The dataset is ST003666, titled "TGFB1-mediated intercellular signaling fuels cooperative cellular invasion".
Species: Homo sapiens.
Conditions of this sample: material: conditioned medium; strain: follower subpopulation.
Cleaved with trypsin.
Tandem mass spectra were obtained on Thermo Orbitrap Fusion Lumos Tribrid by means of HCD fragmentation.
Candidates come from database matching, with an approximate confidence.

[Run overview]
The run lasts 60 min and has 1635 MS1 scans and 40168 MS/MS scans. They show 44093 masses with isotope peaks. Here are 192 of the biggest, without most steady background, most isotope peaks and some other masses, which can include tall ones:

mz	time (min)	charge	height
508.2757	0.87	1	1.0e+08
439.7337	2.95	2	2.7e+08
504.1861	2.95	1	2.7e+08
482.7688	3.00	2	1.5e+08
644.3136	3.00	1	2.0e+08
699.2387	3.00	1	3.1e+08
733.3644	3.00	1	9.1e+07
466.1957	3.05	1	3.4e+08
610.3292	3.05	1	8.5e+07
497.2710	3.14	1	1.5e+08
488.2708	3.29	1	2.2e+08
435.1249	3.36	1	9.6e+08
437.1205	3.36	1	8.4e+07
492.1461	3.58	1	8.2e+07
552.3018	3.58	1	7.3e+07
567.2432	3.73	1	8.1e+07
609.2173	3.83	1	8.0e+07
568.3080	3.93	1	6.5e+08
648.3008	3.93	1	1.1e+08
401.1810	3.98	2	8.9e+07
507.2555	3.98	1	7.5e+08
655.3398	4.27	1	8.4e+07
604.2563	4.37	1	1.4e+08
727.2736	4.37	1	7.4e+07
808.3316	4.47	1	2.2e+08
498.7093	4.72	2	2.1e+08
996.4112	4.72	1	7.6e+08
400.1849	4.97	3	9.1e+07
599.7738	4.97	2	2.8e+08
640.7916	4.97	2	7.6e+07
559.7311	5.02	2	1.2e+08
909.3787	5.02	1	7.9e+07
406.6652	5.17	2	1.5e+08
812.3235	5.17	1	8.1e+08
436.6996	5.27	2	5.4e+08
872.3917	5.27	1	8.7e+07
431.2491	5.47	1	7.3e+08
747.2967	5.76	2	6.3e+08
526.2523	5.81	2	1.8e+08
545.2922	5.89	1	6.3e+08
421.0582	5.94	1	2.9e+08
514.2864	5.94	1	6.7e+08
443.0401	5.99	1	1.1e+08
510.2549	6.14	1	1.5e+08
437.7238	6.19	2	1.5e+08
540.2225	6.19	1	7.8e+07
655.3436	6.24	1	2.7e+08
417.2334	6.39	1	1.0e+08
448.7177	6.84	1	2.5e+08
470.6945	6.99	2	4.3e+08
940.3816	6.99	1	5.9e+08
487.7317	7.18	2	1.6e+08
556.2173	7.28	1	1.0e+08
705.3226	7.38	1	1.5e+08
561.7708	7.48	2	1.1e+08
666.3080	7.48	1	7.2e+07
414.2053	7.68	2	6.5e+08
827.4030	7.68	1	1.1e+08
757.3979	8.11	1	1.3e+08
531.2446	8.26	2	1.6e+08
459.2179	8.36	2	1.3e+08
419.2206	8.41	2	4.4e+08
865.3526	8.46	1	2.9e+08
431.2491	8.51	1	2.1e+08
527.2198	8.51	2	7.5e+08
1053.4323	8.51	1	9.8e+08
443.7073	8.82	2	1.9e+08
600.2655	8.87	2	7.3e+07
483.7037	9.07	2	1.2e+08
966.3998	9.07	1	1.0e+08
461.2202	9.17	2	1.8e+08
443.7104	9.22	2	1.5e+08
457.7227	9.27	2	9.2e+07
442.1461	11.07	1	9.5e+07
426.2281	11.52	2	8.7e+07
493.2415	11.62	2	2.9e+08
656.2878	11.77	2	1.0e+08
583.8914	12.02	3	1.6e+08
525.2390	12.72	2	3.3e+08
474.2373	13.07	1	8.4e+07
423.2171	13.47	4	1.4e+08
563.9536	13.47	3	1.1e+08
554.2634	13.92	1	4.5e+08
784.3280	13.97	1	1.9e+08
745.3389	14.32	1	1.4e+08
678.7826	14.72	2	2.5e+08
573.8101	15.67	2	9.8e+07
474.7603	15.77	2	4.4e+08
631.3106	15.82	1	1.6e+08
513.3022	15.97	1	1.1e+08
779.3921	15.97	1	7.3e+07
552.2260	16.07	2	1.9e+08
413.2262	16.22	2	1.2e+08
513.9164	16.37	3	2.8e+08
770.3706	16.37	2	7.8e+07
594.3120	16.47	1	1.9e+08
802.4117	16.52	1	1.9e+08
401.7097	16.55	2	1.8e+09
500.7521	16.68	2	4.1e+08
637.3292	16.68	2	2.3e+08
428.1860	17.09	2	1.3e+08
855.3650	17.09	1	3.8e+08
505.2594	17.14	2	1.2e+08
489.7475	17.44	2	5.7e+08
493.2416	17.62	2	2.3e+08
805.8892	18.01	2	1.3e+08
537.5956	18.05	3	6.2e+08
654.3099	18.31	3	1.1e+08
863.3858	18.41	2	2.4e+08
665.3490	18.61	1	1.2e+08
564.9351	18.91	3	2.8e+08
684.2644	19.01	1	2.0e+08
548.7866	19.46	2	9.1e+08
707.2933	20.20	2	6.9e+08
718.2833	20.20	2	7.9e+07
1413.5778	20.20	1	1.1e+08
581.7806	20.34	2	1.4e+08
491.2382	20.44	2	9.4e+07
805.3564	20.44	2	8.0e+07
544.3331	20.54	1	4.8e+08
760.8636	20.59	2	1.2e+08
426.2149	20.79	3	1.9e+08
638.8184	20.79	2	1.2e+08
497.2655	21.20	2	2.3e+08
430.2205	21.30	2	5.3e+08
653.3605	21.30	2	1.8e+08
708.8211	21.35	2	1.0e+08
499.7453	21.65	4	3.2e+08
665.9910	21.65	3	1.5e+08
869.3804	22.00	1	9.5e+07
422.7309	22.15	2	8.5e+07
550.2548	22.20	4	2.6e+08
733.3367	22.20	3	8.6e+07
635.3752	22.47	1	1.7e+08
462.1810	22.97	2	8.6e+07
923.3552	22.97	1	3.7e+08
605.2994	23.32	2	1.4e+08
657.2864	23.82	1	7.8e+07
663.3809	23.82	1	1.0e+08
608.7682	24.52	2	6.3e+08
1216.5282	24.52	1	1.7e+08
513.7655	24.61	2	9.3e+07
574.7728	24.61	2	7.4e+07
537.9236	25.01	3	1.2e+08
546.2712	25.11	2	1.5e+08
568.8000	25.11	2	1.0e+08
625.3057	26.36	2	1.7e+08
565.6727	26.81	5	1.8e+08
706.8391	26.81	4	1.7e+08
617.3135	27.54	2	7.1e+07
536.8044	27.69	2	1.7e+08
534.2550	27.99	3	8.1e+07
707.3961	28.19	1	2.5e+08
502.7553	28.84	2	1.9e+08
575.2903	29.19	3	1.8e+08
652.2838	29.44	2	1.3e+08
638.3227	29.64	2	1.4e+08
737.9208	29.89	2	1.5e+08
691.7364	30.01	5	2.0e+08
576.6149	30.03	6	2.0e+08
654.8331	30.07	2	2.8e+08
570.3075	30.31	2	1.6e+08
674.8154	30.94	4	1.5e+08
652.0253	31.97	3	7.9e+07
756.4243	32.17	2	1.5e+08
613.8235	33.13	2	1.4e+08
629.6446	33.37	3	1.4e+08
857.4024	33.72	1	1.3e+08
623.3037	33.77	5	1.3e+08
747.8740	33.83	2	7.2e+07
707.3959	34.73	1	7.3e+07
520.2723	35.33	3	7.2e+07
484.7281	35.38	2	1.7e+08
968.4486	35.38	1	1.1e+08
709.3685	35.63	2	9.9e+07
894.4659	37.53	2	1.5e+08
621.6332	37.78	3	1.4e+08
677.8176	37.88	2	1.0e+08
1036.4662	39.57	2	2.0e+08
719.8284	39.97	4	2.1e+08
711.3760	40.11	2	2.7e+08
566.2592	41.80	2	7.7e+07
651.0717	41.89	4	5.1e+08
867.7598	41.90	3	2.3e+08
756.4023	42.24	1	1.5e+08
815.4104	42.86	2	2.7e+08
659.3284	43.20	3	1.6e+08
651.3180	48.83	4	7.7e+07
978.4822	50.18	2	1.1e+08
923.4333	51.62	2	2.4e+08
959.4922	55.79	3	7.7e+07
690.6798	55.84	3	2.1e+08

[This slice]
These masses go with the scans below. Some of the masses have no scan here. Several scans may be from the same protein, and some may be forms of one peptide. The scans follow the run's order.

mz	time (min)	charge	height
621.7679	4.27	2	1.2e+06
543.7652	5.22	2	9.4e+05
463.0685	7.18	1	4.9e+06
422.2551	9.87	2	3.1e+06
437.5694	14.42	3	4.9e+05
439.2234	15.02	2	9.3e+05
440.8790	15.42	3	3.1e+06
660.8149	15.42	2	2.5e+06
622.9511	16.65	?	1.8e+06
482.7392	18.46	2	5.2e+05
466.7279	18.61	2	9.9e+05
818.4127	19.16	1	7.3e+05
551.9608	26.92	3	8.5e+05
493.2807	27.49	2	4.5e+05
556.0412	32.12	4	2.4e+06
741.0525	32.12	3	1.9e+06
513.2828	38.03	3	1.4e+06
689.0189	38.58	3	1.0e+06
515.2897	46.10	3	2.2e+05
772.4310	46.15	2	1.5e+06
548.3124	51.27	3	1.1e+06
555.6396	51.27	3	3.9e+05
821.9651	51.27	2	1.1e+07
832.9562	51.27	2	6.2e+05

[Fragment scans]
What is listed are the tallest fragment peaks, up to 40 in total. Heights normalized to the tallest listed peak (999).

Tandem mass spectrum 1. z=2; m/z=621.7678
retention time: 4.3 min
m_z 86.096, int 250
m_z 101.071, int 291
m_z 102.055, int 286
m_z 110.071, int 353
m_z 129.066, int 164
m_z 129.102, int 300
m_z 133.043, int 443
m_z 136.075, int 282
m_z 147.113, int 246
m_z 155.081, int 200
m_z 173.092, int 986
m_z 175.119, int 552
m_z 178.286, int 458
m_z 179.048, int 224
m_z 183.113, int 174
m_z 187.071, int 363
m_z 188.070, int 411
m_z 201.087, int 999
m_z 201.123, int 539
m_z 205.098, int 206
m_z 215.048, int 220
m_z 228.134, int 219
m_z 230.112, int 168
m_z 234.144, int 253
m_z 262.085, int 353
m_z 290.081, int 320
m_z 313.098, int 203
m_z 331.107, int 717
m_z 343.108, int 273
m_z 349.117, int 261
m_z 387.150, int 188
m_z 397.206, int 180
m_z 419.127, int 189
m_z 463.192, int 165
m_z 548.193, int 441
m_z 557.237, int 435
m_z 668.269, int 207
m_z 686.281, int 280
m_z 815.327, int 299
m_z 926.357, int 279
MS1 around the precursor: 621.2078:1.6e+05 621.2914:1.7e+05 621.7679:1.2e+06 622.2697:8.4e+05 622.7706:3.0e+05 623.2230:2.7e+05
What each peak is:
- 201.087: b2
- 173.092: a2
- 133.043: imm. C(cam)
- 557.237: y4
- 129.102: y1-H2O
- 815.327: y6
- 101.071: imm. Q
- 102.055: imm. E
- 136.075: imm. Y
- 686.281: y5
- 926.357: y7-NH3
- 234.144: y2
- 147.113: y1
- 668.269: y5-H2O
- 387.150: internal-QEE
- 397.206: y3
- 463.192: y7-H2O 2+
Putative peptide: AEVQEEC[+57.0215]YSK
Match confidence: 0.99
Source protein: Stanniocalcin-1 (STC1, P52823)

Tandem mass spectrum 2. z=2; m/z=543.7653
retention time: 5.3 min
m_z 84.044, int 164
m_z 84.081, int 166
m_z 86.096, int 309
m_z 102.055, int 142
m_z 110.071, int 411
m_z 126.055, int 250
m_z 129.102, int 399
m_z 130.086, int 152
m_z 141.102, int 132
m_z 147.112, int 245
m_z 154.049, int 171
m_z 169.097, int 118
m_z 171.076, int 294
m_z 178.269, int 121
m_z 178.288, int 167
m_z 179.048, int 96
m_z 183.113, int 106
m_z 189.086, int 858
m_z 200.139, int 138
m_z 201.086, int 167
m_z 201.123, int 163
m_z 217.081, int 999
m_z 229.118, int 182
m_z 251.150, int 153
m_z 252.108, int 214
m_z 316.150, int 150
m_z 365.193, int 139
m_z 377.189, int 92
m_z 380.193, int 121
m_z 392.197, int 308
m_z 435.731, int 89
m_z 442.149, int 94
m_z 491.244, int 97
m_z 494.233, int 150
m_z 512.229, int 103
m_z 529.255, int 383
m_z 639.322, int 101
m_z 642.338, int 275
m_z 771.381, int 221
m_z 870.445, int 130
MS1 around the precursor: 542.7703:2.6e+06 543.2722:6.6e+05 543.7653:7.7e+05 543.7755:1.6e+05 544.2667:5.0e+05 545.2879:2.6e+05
What each peak is:
- 217.081: b2
- 189.086: a2
- 110.071: imm. H
- 129.102: y1-H2O
- 529.255: y4
- 86.096: imm. L/I
- 392.197: y3
- 642.338: y5
- 147.112: y1
- 771.381: y6
- 252.108: internal-HN
- 229.118: internal-EV
- 84.081: imm. K-NH3
- 84.044: imm. E-H2O
- 201.123: internal-EV-CO
- 251.150: internal-LH
- 130.086: y1-NH3
- 494.233: internal-ELHN
- 316.150: b3
- 102.055: imm. E
- 365.193: internal-LHN
- 870.445: y7
- 380.193: internal-ELH
- 512.229: y4-NH3
- 491.244: y8-H2O 2+
- 377.189: y6-H2O 2+
- 435.731: y7 2+
Putative peptide: SEVELHNMK
Match confidence: 0.99
Source protein: Dystroglycan 1 (DAG1, Q14118)

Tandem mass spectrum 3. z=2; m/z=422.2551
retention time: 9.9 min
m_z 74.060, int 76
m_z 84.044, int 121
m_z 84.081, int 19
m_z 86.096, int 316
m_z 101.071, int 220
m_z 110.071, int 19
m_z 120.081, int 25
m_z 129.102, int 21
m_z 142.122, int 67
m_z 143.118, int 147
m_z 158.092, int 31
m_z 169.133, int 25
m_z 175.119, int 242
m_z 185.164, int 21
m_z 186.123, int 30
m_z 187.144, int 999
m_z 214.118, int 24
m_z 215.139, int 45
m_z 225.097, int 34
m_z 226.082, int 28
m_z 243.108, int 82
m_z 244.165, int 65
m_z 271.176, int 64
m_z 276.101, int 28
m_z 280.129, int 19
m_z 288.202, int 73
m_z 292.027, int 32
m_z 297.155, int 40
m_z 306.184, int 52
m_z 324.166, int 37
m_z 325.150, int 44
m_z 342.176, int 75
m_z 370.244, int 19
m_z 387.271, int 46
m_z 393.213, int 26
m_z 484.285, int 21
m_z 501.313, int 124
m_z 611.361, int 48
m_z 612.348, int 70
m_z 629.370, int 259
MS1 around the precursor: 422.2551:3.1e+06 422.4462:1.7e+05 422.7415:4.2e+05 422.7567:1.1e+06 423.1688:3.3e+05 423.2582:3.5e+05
What each peak is:
- 187.144: a2
- 86.096: imm. L/I
- 629.370: y5
- 175.119: y1
- 101.071: imm. Q
- 501.313: y4
- 84.044: imm. Q-NH3
- 243.108: internal-QN
- 74.060: a1
- 342.176: internal-QNV
- 288.202: y2
- 612.348: y5-NH3
- 271.176: y2-NH3
- 387.271: y3
- 215.139: b2
- 158.092: y1-NH3
- 186.123: internal-NV-CO
- 214.118: internal-NV
- 484.285: y4-NH3
- 370.244: y3-NH3
Putative peptide: TLQNVLR
Match confidence: 0.99
Source protein: Importin subunit beta-1 (KPNB1, Q14974)

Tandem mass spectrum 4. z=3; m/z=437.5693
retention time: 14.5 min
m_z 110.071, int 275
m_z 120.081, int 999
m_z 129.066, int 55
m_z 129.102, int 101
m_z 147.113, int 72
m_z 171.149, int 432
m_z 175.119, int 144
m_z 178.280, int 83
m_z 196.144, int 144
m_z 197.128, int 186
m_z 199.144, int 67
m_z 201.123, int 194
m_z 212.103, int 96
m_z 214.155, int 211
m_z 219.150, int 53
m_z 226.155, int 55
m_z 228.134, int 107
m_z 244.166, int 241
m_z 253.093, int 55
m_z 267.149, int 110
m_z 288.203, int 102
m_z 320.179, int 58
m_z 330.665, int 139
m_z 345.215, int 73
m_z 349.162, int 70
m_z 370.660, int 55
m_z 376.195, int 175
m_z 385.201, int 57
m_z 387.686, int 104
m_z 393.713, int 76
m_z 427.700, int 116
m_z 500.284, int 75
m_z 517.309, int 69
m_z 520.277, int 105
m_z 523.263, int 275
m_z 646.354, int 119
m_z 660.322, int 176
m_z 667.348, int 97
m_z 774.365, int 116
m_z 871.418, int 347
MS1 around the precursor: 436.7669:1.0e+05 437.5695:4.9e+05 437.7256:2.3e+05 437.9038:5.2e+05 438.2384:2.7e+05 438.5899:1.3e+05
What each peak is:
- 120.081: imm. F
- 171.149: a2
- 871.418: y7
- 523.263: y4
- 110.071: imm. H
- 660.322: y5
- 376.195: y3
- 175.119: y1
- 330.665: y5 2+
- 774.365: y6
- 427.700: y7-NH3 2+
- 228.134: internal-VQ
- 387.686: y6 2+
- 212.103: internal-PN
- 349.162: internal-PNH
- 199.144: b2
Putative peptide: VVQLPNHFSNR
Match confidence: 0.99
Source protein: Stanniocalcin-1 (STC1, P52823)

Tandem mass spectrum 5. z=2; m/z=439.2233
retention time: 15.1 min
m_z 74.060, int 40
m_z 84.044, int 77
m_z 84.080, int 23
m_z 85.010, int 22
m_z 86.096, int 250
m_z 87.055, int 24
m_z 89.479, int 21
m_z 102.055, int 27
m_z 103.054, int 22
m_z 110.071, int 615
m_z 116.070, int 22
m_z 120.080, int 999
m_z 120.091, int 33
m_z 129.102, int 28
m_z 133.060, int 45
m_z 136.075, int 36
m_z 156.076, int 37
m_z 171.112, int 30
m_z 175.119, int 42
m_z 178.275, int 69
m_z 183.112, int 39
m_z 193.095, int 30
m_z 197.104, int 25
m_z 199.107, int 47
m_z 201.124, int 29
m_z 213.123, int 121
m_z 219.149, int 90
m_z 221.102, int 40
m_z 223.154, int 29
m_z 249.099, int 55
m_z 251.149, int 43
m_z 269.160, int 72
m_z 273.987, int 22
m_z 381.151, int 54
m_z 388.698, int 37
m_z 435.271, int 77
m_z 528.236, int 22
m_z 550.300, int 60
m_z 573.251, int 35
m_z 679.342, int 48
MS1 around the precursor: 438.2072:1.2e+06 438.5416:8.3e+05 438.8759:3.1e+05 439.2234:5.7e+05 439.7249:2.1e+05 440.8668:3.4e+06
What each peak is:
- 120.080: imm. F
- 86.096: imm. L/I
- 435.271: y3
- 84.044: imm. E-H2O
- 550.300: y4
- 679.342: y5
- 199.107: b2
- 175.119: y1
- 74.060: a1
- 388.698: y6 2+
- 171.112: a2
- 102.055: imm. E
Putative peptide: TPEDFIR
Match confidence: 0.80
Source protein: Talin-1 (TLN1, Q9Y490), if the peptide is right

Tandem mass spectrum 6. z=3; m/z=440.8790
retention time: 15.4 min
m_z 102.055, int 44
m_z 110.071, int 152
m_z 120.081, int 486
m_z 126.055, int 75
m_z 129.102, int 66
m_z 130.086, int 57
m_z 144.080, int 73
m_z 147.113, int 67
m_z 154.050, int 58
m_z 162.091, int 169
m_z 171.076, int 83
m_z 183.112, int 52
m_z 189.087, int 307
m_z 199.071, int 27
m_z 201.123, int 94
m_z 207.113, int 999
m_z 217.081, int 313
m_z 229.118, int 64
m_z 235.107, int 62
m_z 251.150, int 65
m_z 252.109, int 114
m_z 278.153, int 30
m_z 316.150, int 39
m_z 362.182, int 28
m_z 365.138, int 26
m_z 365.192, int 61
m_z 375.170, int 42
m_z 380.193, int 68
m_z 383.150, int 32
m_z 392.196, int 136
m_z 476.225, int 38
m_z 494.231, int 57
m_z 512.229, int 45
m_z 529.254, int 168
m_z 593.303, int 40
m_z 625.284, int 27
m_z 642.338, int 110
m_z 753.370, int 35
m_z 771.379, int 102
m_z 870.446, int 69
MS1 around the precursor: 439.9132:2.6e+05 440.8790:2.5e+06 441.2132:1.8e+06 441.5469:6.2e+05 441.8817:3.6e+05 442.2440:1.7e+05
Against scan 2, this peptide measures about 234.10 Da heavier. The peaks in common include scan 2's y1, y3, y4, y5, y6 and y7.
What each peak is:
- 207.113: a2
- 120.081: imm. F
- 217.081: internal-SE
- 189.087: internal-SE-CO
- 529.254: y4
- 110.071: imm. H
- 392.196: y3
- 252.109: internal-HN
- 642.338: y5
- 771.379: y6
- 201.123: internal-EV-CO
- 870.446: y7
- 380.193: internal-ELH
- 147.113: y1
- 129.102: y1-H2O
- 251.150: internal-LH
- 229.118: internal-EV
- 235.107: b2
- 365.192: internal-LHN
- 494.231: internal-ELHN
- 130.086: y1-NH3
- 512.229: y4-NH3
- 102.055: imm. E
- 375.170: y3-NH3
- 316.150: internal-SEV
- 753.370: y6-H2O
- 383.150: internal-HNM
- 278.153: y2
- 362.182: internal-ELH-H2O
- 199.071: internal-SE-H2O
Putative peptide: SFSEVELHNMK
Match confidence: 0.99
Source protein: Dystroglycan 1 (DAG1, Q14118)

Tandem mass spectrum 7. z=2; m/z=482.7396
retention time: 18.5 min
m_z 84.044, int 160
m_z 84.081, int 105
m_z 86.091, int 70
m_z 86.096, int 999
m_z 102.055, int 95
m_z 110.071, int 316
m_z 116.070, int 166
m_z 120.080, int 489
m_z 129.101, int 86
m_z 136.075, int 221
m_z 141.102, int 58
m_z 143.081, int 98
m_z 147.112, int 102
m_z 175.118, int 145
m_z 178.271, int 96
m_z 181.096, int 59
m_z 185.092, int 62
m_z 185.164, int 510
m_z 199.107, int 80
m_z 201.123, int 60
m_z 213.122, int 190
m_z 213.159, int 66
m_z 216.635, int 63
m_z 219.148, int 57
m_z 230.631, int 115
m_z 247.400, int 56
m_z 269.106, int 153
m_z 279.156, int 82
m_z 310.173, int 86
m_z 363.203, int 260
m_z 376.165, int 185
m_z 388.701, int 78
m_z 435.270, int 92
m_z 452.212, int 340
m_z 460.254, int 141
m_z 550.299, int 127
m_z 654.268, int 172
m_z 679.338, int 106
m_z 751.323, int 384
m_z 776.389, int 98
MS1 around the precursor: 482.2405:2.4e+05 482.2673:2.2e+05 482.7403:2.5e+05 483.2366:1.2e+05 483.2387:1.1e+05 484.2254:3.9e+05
What each peak is:
- 86.096: imm. L/I
- 120.080: imm. F
- 84.044: imm. E-H2O
- 175.118: y1
- 550.299: y4
- 679.338: y5
- 776.389: y6
- 102.055: imm. E
- 435.270: y3
- 388.701: y6 2+
Putative peptide: STPEDFIR
Match confidence: 0.90
Source protein: Talin-1 (TLN1, Q9Y490)

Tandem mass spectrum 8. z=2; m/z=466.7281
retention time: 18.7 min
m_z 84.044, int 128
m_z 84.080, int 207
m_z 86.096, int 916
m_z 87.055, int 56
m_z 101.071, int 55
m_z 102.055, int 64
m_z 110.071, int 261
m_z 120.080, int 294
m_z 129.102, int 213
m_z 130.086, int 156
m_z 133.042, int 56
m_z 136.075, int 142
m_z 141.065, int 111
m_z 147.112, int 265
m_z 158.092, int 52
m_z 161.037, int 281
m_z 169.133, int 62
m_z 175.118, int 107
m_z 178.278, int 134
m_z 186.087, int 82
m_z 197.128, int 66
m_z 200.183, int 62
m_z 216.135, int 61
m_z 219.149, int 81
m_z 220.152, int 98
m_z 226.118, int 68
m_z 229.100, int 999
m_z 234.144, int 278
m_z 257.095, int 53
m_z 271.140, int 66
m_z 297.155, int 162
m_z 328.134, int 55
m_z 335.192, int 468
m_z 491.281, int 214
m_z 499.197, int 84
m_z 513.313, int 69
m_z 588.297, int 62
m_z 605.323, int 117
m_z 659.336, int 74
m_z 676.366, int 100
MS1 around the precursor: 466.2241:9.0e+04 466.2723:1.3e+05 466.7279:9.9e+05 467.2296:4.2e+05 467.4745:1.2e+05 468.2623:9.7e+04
What each peak is:
- 229.100: a2
- 86.096: imm. L/I
- 335.192: y3
- 234.144: y2
- 147.112: y1
- 491.281: y5
- 129.102: y1-H2O
- 84.080: imm. K-NH3
- 130.086: y1-NH3
- 605.323: y6
- 676.366: y7
- 499.197: b5
- 186.087: internal-AN
- 659.336: y7-NH3
- 271.140: internal-NGV
- 588.297: y6-NH3
- 216.135: y2-H2O
- 87.055: imm. N
- 328.134: b3
- 257.095: b2
- 158.092: internal-AN-CO
Putative peptide: C[+39.9949]IANGVTSK
Match confidence: 0.75
Source protein: Stanniocalcin-1 (STC1, P52823), if the peptide is right

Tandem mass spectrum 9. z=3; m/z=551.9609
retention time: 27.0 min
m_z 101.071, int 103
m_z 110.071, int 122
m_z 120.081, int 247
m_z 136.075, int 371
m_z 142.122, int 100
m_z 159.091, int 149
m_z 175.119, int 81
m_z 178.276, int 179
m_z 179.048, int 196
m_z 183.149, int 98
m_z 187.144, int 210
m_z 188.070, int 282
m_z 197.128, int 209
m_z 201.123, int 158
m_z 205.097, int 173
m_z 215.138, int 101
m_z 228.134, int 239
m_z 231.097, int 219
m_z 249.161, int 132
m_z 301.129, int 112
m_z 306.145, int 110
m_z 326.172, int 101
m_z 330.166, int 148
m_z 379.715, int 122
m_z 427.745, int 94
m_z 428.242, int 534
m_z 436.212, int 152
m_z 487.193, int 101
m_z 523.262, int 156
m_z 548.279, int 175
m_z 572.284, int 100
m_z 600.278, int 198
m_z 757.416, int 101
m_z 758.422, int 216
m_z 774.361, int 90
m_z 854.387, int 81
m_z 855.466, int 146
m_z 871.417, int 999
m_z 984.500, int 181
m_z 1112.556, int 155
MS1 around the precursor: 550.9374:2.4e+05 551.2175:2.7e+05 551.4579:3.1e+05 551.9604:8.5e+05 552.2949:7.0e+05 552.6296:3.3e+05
Relative to scan 4, this peptide measures about 343.17 Da heavier. The peaks in common include that scan's y1, y4, y6 and y7.
What each peak is:
- 871.417: y7
- 120.081: imm. F
- 228.134: internal-VQ
- 231.097: internal-TE
- 187.144: a2
- 197.128: b2-H2O
- 984.500: y8
- 523.262: y4
- 1112.556: y9
- 436.212: y7 2+
- 330.166: internal-TEV
- 110.071: imm. H
- 101.071: imm. Q
- 326.172: b3-H2O
- 215.138: b2
- 774.361: y6
- 175.119: y1
- 854.387: y7-NH3
Putative peptide: ITEVVQLPNHFSNR
Match confidence: 0.99
Source protein: Stanniocalcin-1 (STC1, P52823)

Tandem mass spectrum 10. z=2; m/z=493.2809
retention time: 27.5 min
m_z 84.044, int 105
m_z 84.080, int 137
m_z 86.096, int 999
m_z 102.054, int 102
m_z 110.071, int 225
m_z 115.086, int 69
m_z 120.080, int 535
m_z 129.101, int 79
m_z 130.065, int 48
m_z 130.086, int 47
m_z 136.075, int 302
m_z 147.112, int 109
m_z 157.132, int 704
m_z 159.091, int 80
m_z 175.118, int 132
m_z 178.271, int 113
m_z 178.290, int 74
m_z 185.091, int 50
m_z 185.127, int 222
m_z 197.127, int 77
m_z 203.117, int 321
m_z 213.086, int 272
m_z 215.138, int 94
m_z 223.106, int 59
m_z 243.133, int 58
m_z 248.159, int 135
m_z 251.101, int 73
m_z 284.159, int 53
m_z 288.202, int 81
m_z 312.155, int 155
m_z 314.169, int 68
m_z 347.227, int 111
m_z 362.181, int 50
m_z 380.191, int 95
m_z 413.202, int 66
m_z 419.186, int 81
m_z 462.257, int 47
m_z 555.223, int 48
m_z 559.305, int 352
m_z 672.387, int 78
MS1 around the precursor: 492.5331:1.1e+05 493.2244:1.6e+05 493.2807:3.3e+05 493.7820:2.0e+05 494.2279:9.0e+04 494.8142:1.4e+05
What each peak is:
- 86.096: imm. L/I
- 157.132: a2
- 559.305: y5
- 213.086: internal-PD
- 185.127: b2
- 312.155: internal-PDV
- 84.080: imm. K-NH3
- 248.159: y2
- 347.227: y3
- 147.112: y1
- 84.044: imm. E-H2O
- 102.054: imm. E
- 215.138: internal-LE-CO
- 129.101: y1-H2O
- 672.387: y6
- 314.169: b3
- 413.202: internal-PDVT
- 243.133: internal-LE
- 185.091: internal-PD-CO
- 462.257: y4
- 130.086: y1-NH3
Putative peptide: ALELPDVTK
Match confidence: 0.99
Source protein: Regulator of microtubule dynamics protein 3 (RMDN3, Q96TC7)

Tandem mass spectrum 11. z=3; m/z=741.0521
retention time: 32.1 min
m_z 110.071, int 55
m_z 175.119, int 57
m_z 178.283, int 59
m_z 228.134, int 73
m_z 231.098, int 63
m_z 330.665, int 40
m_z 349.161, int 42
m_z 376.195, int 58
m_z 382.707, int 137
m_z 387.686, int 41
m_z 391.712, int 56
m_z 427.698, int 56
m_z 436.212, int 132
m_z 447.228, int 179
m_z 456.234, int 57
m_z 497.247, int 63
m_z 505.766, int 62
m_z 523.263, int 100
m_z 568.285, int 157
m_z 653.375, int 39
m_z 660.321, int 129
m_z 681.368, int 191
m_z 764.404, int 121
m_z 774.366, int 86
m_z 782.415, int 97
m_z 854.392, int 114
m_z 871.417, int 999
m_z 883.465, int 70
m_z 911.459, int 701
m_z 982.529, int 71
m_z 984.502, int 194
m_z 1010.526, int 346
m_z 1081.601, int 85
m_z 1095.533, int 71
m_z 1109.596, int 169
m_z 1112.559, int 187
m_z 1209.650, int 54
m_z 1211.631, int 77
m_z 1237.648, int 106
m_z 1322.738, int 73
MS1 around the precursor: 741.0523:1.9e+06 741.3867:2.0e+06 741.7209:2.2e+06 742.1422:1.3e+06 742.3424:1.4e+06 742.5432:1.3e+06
Against scan 9, the neutral mass is about 567.27 Da heavier. Shared peaks include that scan's y1, y4, y6, y7, y7 2+, y8 and y9. Shifted by that mass: scan 9's b2 to 782.415 (b7 here).
What each peak is:
- 871.417: y7
- 911.459: b8
- 1010.526: b9
- 984.502: y8
- 681.368: b6
- 1112.559: y9
- 447.228: b8-H2O 2+
- 1109.596: b10
- 568.285: b5
- 382.707: b7-H2O 2+
- 436.212: y7 2+
- 660.321: y5
- 764.404: b7-H2O
- 854.392: y7-NH3
- 1237.648: b11
- 523.263: y4
- 782.415: b7
- 774.366: y6
- 1081.601: a10
- 1211.631: y10
- 228.134: internal-VQ
- 982.529: a9
- 1095.533: y9-NH3
- 883.465: a8
- 497.247: b4
- 231.098: internal-TE
- 505.766: b9 2+
- 376.195: y3
- 175.119: y1
- 456.234: b8 2+
- 427.698: y7-NH3 2+
- 391.712: b7 2+
- 110.071: imm. H
- 349.161: internal-PNH
- 387.686: y6 2+
- 330.665: y5 2+
- 653.375: a6
Putative peptide: RNPEAITEVVQLPNHFSNR
Match confidence: 0.99
Source protein: Stanniocalcin-1 (STC1, P52823)

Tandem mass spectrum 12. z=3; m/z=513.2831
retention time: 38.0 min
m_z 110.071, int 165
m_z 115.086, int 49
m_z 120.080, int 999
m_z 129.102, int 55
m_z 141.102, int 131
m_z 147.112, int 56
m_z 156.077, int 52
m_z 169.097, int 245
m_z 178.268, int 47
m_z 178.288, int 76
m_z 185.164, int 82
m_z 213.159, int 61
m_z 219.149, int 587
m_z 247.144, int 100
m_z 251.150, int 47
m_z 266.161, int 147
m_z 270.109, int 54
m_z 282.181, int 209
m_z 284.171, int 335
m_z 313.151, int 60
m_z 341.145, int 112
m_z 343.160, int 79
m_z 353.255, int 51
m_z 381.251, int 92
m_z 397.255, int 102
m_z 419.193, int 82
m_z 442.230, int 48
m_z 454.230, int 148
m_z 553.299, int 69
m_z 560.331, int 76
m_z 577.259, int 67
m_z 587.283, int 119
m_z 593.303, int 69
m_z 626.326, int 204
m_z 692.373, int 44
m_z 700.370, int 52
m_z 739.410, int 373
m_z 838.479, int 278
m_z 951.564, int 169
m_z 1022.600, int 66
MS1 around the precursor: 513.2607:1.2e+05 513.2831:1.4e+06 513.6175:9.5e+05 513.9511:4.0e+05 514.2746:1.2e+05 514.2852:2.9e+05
What each peak is:
- 120.080: imm. F
- 219.149: a2
- 739.410: y6
- 284.171: y2
- 838.479: y7
- 169.097: internal-PA
- 282.181: internal-PAL
- 626.326: y5
- 951.564: y8
- 110.071: imm. H
- 266.161: y2-H2O
- 141.102: internal-PA-CO
- 587.283: b6
- 341.145: internal-GDPA
- 397.255: y3
- 247.144: b2
- 381.251: internal-PALV
- 185.164: internal-LV-CO
- 419.193: b4
- 343.160: internal-LND
- 560.331: y10 2+
- 1022.600: y9
- 213.159: internal-LV
- 147.112: y1
- 129.102: y1-H2O
- 270.109: internal-GDP
- 700.370: b7
- 442.230: internal-VLND
- 251.150: internal-IH
Putative peptide: FVGDPALVLNDIHK
Match confidence: 0.99
Source protein: Dystroglycan 1 (DAG1, Q14118)

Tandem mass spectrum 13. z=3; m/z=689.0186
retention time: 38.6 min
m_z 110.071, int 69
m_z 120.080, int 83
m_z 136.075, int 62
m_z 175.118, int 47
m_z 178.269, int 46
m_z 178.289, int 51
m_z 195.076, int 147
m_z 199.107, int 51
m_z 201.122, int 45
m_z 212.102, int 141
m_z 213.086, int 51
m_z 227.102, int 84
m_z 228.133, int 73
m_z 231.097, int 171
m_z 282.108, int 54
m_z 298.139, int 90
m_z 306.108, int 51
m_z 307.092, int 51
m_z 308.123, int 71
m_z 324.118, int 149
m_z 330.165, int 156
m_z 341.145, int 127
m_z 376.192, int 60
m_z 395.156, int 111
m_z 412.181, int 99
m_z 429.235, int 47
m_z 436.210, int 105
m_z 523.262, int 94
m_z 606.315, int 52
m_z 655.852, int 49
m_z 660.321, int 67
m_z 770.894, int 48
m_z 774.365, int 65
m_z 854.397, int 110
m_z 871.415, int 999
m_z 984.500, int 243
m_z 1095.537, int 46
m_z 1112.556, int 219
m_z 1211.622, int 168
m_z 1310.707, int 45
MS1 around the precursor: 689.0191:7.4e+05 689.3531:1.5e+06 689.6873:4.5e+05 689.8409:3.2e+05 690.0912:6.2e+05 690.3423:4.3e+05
Against scan 11, the neutral mass is about 156.10 Da lighter. Recurring here: that scan's y4, y5, y6, y7, y7 2+, y8, y9 and y10. Moved by the same mass: that scan's b4 to 341.145 (b3 here), b5 to 412.181 (b4 here).
What each peak is:
- 871.415: y7
- 984.500: y8
- 1112.556: y9
- 231.097: internal-TE
- 1211.622: y10
- 330.165: internal-TEV
- 324.118: b3-NH3
- 195.076: b2-NH3
- 212.102: b2
- 341.145: b3
- 395.156: b4-NH3
- 854.397: y7-NH3
- 436.210: y7 2+
- 412.181: b4
- 523.262: y4
- 298.139: internal-PEA
- 227.102: internal-PE
- 120.080: imm. F
- 228.133: internal-VQ
- 110.071: imm. H
- 660.321: y5
- 774.365: y6
- 376.192: y3
- 606.315: y10 2+
- 199.107: internal-PE-CO
- 213.086: internal-TE-H2O
- 655.852: y11 2+
- 770.894: y13 2+
- 175.118: y1
- 429.235: internal-TEVV
- 1095.537: y9-NH3
- 1310.707: y11
Putative peptide: NPEAITEVVQLPNHFSNR
Match confidence: 0.99
Source protein: Stanniocalcin-1 (STC1, P52823)

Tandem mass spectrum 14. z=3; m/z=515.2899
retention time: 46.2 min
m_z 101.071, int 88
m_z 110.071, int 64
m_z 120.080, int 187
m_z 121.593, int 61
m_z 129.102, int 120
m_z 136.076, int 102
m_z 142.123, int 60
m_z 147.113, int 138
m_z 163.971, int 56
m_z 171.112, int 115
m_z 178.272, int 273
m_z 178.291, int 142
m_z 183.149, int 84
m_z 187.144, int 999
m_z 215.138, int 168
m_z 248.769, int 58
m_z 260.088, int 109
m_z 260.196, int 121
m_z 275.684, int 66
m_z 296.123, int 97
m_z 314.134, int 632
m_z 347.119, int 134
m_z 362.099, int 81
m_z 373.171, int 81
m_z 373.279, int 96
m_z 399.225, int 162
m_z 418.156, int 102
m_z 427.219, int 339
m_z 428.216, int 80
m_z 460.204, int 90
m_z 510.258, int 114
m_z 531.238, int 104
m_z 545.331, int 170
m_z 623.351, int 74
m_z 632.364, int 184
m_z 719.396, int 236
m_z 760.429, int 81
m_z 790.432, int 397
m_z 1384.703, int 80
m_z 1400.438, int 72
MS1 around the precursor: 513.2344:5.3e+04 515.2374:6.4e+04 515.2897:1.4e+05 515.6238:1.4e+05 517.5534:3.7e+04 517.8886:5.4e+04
What each peak is:
- 187.144: y3 2+
- 314.134: internal-PTD
- 790.432: y8
- 427.219: internal-IPTD
- 719.396: y7
- 632.364: y6
- 545.331: y5
- 215.138: b2
- 399.225: internal-GDII
- 147.113: y1
- 347.119: internal-SSGD
- 260.196: y2
- 129.102: y1-H2O
- 510.258: b5-H2O
- 260.088: internal-SGD
- 296.123: internal-PTD-H2O
- 373.279: y3
- 373.171: internal-SGDI
- 623.351: b6-H2O
Putative peptide: TIPTDLIASSGDIIK
Match confidence: 0.99
Source protein: Dystroglycan 1 (DAG1, Q14118)

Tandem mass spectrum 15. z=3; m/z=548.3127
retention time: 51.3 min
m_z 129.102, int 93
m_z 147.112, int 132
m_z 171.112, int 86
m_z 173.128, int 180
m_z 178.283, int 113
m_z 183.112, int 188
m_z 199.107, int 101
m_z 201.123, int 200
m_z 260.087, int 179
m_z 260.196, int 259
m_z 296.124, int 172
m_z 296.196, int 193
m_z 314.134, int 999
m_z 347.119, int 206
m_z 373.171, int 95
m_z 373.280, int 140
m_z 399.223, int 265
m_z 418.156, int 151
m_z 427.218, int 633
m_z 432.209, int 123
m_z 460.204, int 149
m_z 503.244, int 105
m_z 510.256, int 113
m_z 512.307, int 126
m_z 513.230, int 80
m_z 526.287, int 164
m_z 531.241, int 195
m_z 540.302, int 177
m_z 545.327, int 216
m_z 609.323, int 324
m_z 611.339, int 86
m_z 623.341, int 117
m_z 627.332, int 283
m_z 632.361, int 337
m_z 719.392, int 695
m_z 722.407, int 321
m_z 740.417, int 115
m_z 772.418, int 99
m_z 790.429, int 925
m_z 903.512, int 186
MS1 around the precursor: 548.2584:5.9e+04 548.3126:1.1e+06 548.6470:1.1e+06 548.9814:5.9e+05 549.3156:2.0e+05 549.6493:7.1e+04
Against scan 14, this peptide measures about 99.07 Da heavier. Recurring here: scan 14's y1, y2, y3, y5, y6, y7 and y8.
What each peak is:
- 314.134: internal-PTD
- 790.429: y8
- 719.392: y7
- 427.218: internal-IPTD
- 632.361: y6
- 609.323: b6-H2O
- 722.407: b7-H2O
- 627.332: b6
- 399.223: internal-GDII
- 260.196: y2
- 545.327: y5
- 347.119: internal-SSGD
- 201.123: b2
- 296.196: b3-H2O
- 183.112: b2-H2O
- 903.512: y9
- 173.128: a2
- 260.087: internal-SGD
- 540.302: internal-PTDLI
- 296.124: internal-PTD-H2O
- 373.280: y3
- 147.112: y1
- 512.307: b5
- 740.417: b7
- 199.107: internal-PT
- 373.171: internal-SGDI
- 129.102: y1-H2O
- 171.112: internal-PT-CO
- 611.339: internal-PTDLIA
Putative peptide: VTIPTDLIASSGDIIK
Match confidence: 0.99
Source protein: Dystroglycan 1 (DAG1, Q14118)

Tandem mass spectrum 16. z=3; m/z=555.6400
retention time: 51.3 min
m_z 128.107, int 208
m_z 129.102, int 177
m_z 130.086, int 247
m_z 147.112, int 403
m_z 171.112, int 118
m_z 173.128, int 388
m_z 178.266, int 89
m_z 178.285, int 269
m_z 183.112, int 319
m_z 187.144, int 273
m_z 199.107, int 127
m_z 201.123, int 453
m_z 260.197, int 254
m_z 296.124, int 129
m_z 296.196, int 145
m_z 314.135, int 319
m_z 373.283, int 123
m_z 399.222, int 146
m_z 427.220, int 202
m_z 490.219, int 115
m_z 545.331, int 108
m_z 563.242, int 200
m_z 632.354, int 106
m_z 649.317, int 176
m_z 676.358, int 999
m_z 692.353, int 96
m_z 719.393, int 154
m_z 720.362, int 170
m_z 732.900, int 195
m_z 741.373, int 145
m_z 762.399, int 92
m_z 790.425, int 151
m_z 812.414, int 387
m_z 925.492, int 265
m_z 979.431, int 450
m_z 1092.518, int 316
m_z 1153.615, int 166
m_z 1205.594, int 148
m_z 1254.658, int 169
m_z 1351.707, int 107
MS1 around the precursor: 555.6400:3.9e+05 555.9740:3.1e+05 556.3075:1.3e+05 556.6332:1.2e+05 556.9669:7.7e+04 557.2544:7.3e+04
Relative to scan 15, the neutral mass is about 21.98 Da heavier. Recurring here: that scan's b2, y1, y2, y3, y5, y6, y7 and y8. Moved by the same mass: scan 15's b6 to 649.317, b7 to 762.399.
What each peak is:
- 676.358: y13 2+
- 201.123: b2
- 147.112: y1
- 173.128: a2
- 183.112: b2-H2O
- 187.144: y3 2+
- 260.197: y2
- 130.086: y1-NH3
- 732.900: y14 2+
- 129.102: y1-H2O
- 649.317: b6
- 1254.658: y12
- 1153.615: y11
- 719.393: y7
- 790.425: y8
- 399.222: internal-GDII
- 296.196: b3-H2O
- 199.107: internal-PT
- 373.283: y3
- 171.112: internal-PT-CO
- 545.331: y5
- 1351.707: y13
- 632.354: y6
- 762.399: b7
Putative peptide: VTIPTDLIASSGDIIK + a sodium ion in place of a proton (+21.982 Da) (site open)
Match confidence: 0.90
Source protein: Dystroglycan 1 (DAG1, Q14118)

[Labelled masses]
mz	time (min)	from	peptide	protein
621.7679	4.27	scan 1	AEVQEEC[+57.0215]YSK	STC1
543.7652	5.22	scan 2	SEVELHNMK	DAG1
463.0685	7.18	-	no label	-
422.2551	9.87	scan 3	TLQNVLR	KPNB1
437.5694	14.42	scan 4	VVQLPNHFSNR	STC1
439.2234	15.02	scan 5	TPEDFIR (uncertain)	TLN1, if the peptide is right
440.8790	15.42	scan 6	SFSEVELHNMK	DAG1
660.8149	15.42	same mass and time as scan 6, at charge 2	SFSEVELHNMK	DAG1
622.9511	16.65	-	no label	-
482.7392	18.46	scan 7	STPEDFIR	TLN1
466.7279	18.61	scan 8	C[+39.9949]IANGVTSK (uncertain)	STC1, if the peptide is right
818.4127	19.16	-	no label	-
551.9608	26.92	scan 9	ITEVVQLPNHFSNR	STC1
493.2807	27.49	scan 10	ALELPDVTK	RMDN3
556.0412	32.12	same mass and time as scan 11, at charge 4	RNPEAITEVVQLPNHFSNR	STC1
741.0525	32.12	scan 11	RNPEAITEVVQLPNHFSNR	STC1
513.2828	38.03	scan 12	FVGDPALVLNDIHK	DAG1
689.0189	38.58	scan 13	NPEAITEVVQLPNHFSNR	STC1
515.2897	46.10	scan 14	TIPTDLIASSGDIIK	DAG1
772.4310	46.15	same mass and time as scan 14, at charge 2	TIPTDLIASSGDIIK	DAG1
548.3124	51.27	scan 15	VTIPTDLIASSGDIIK	DAG1
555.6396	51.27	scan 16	VTIPTDLIASSGDIIK plus a sodium ion in place of a proton (+21.982 Da), site not determined	DAG1
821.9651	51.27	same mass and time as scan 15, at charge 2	VTIPTDLIASSGDIIK	DAG1
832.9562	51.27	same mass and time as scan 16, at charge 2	VTIPTDLIASSGDIIK with a sodium ion in place of a proton (+21.982 Da); the site is not settled	DAG1

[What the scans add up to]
- Scans 1, 4, 9, 11 and 13: 5 peptides of Stanniocalcin-1 (STC1, P52823). These scans cover residues 122-131 and 140-158 of its 247 residues. Scan 8 may belong here too.
- Scans 2, 6, 12, 14, 15 and 16: 5 peptides of Dystroglycan 1 (DAG1, Q14118). These scans cover residues 80-95, 216-226 and 612-625 of its 895 residues.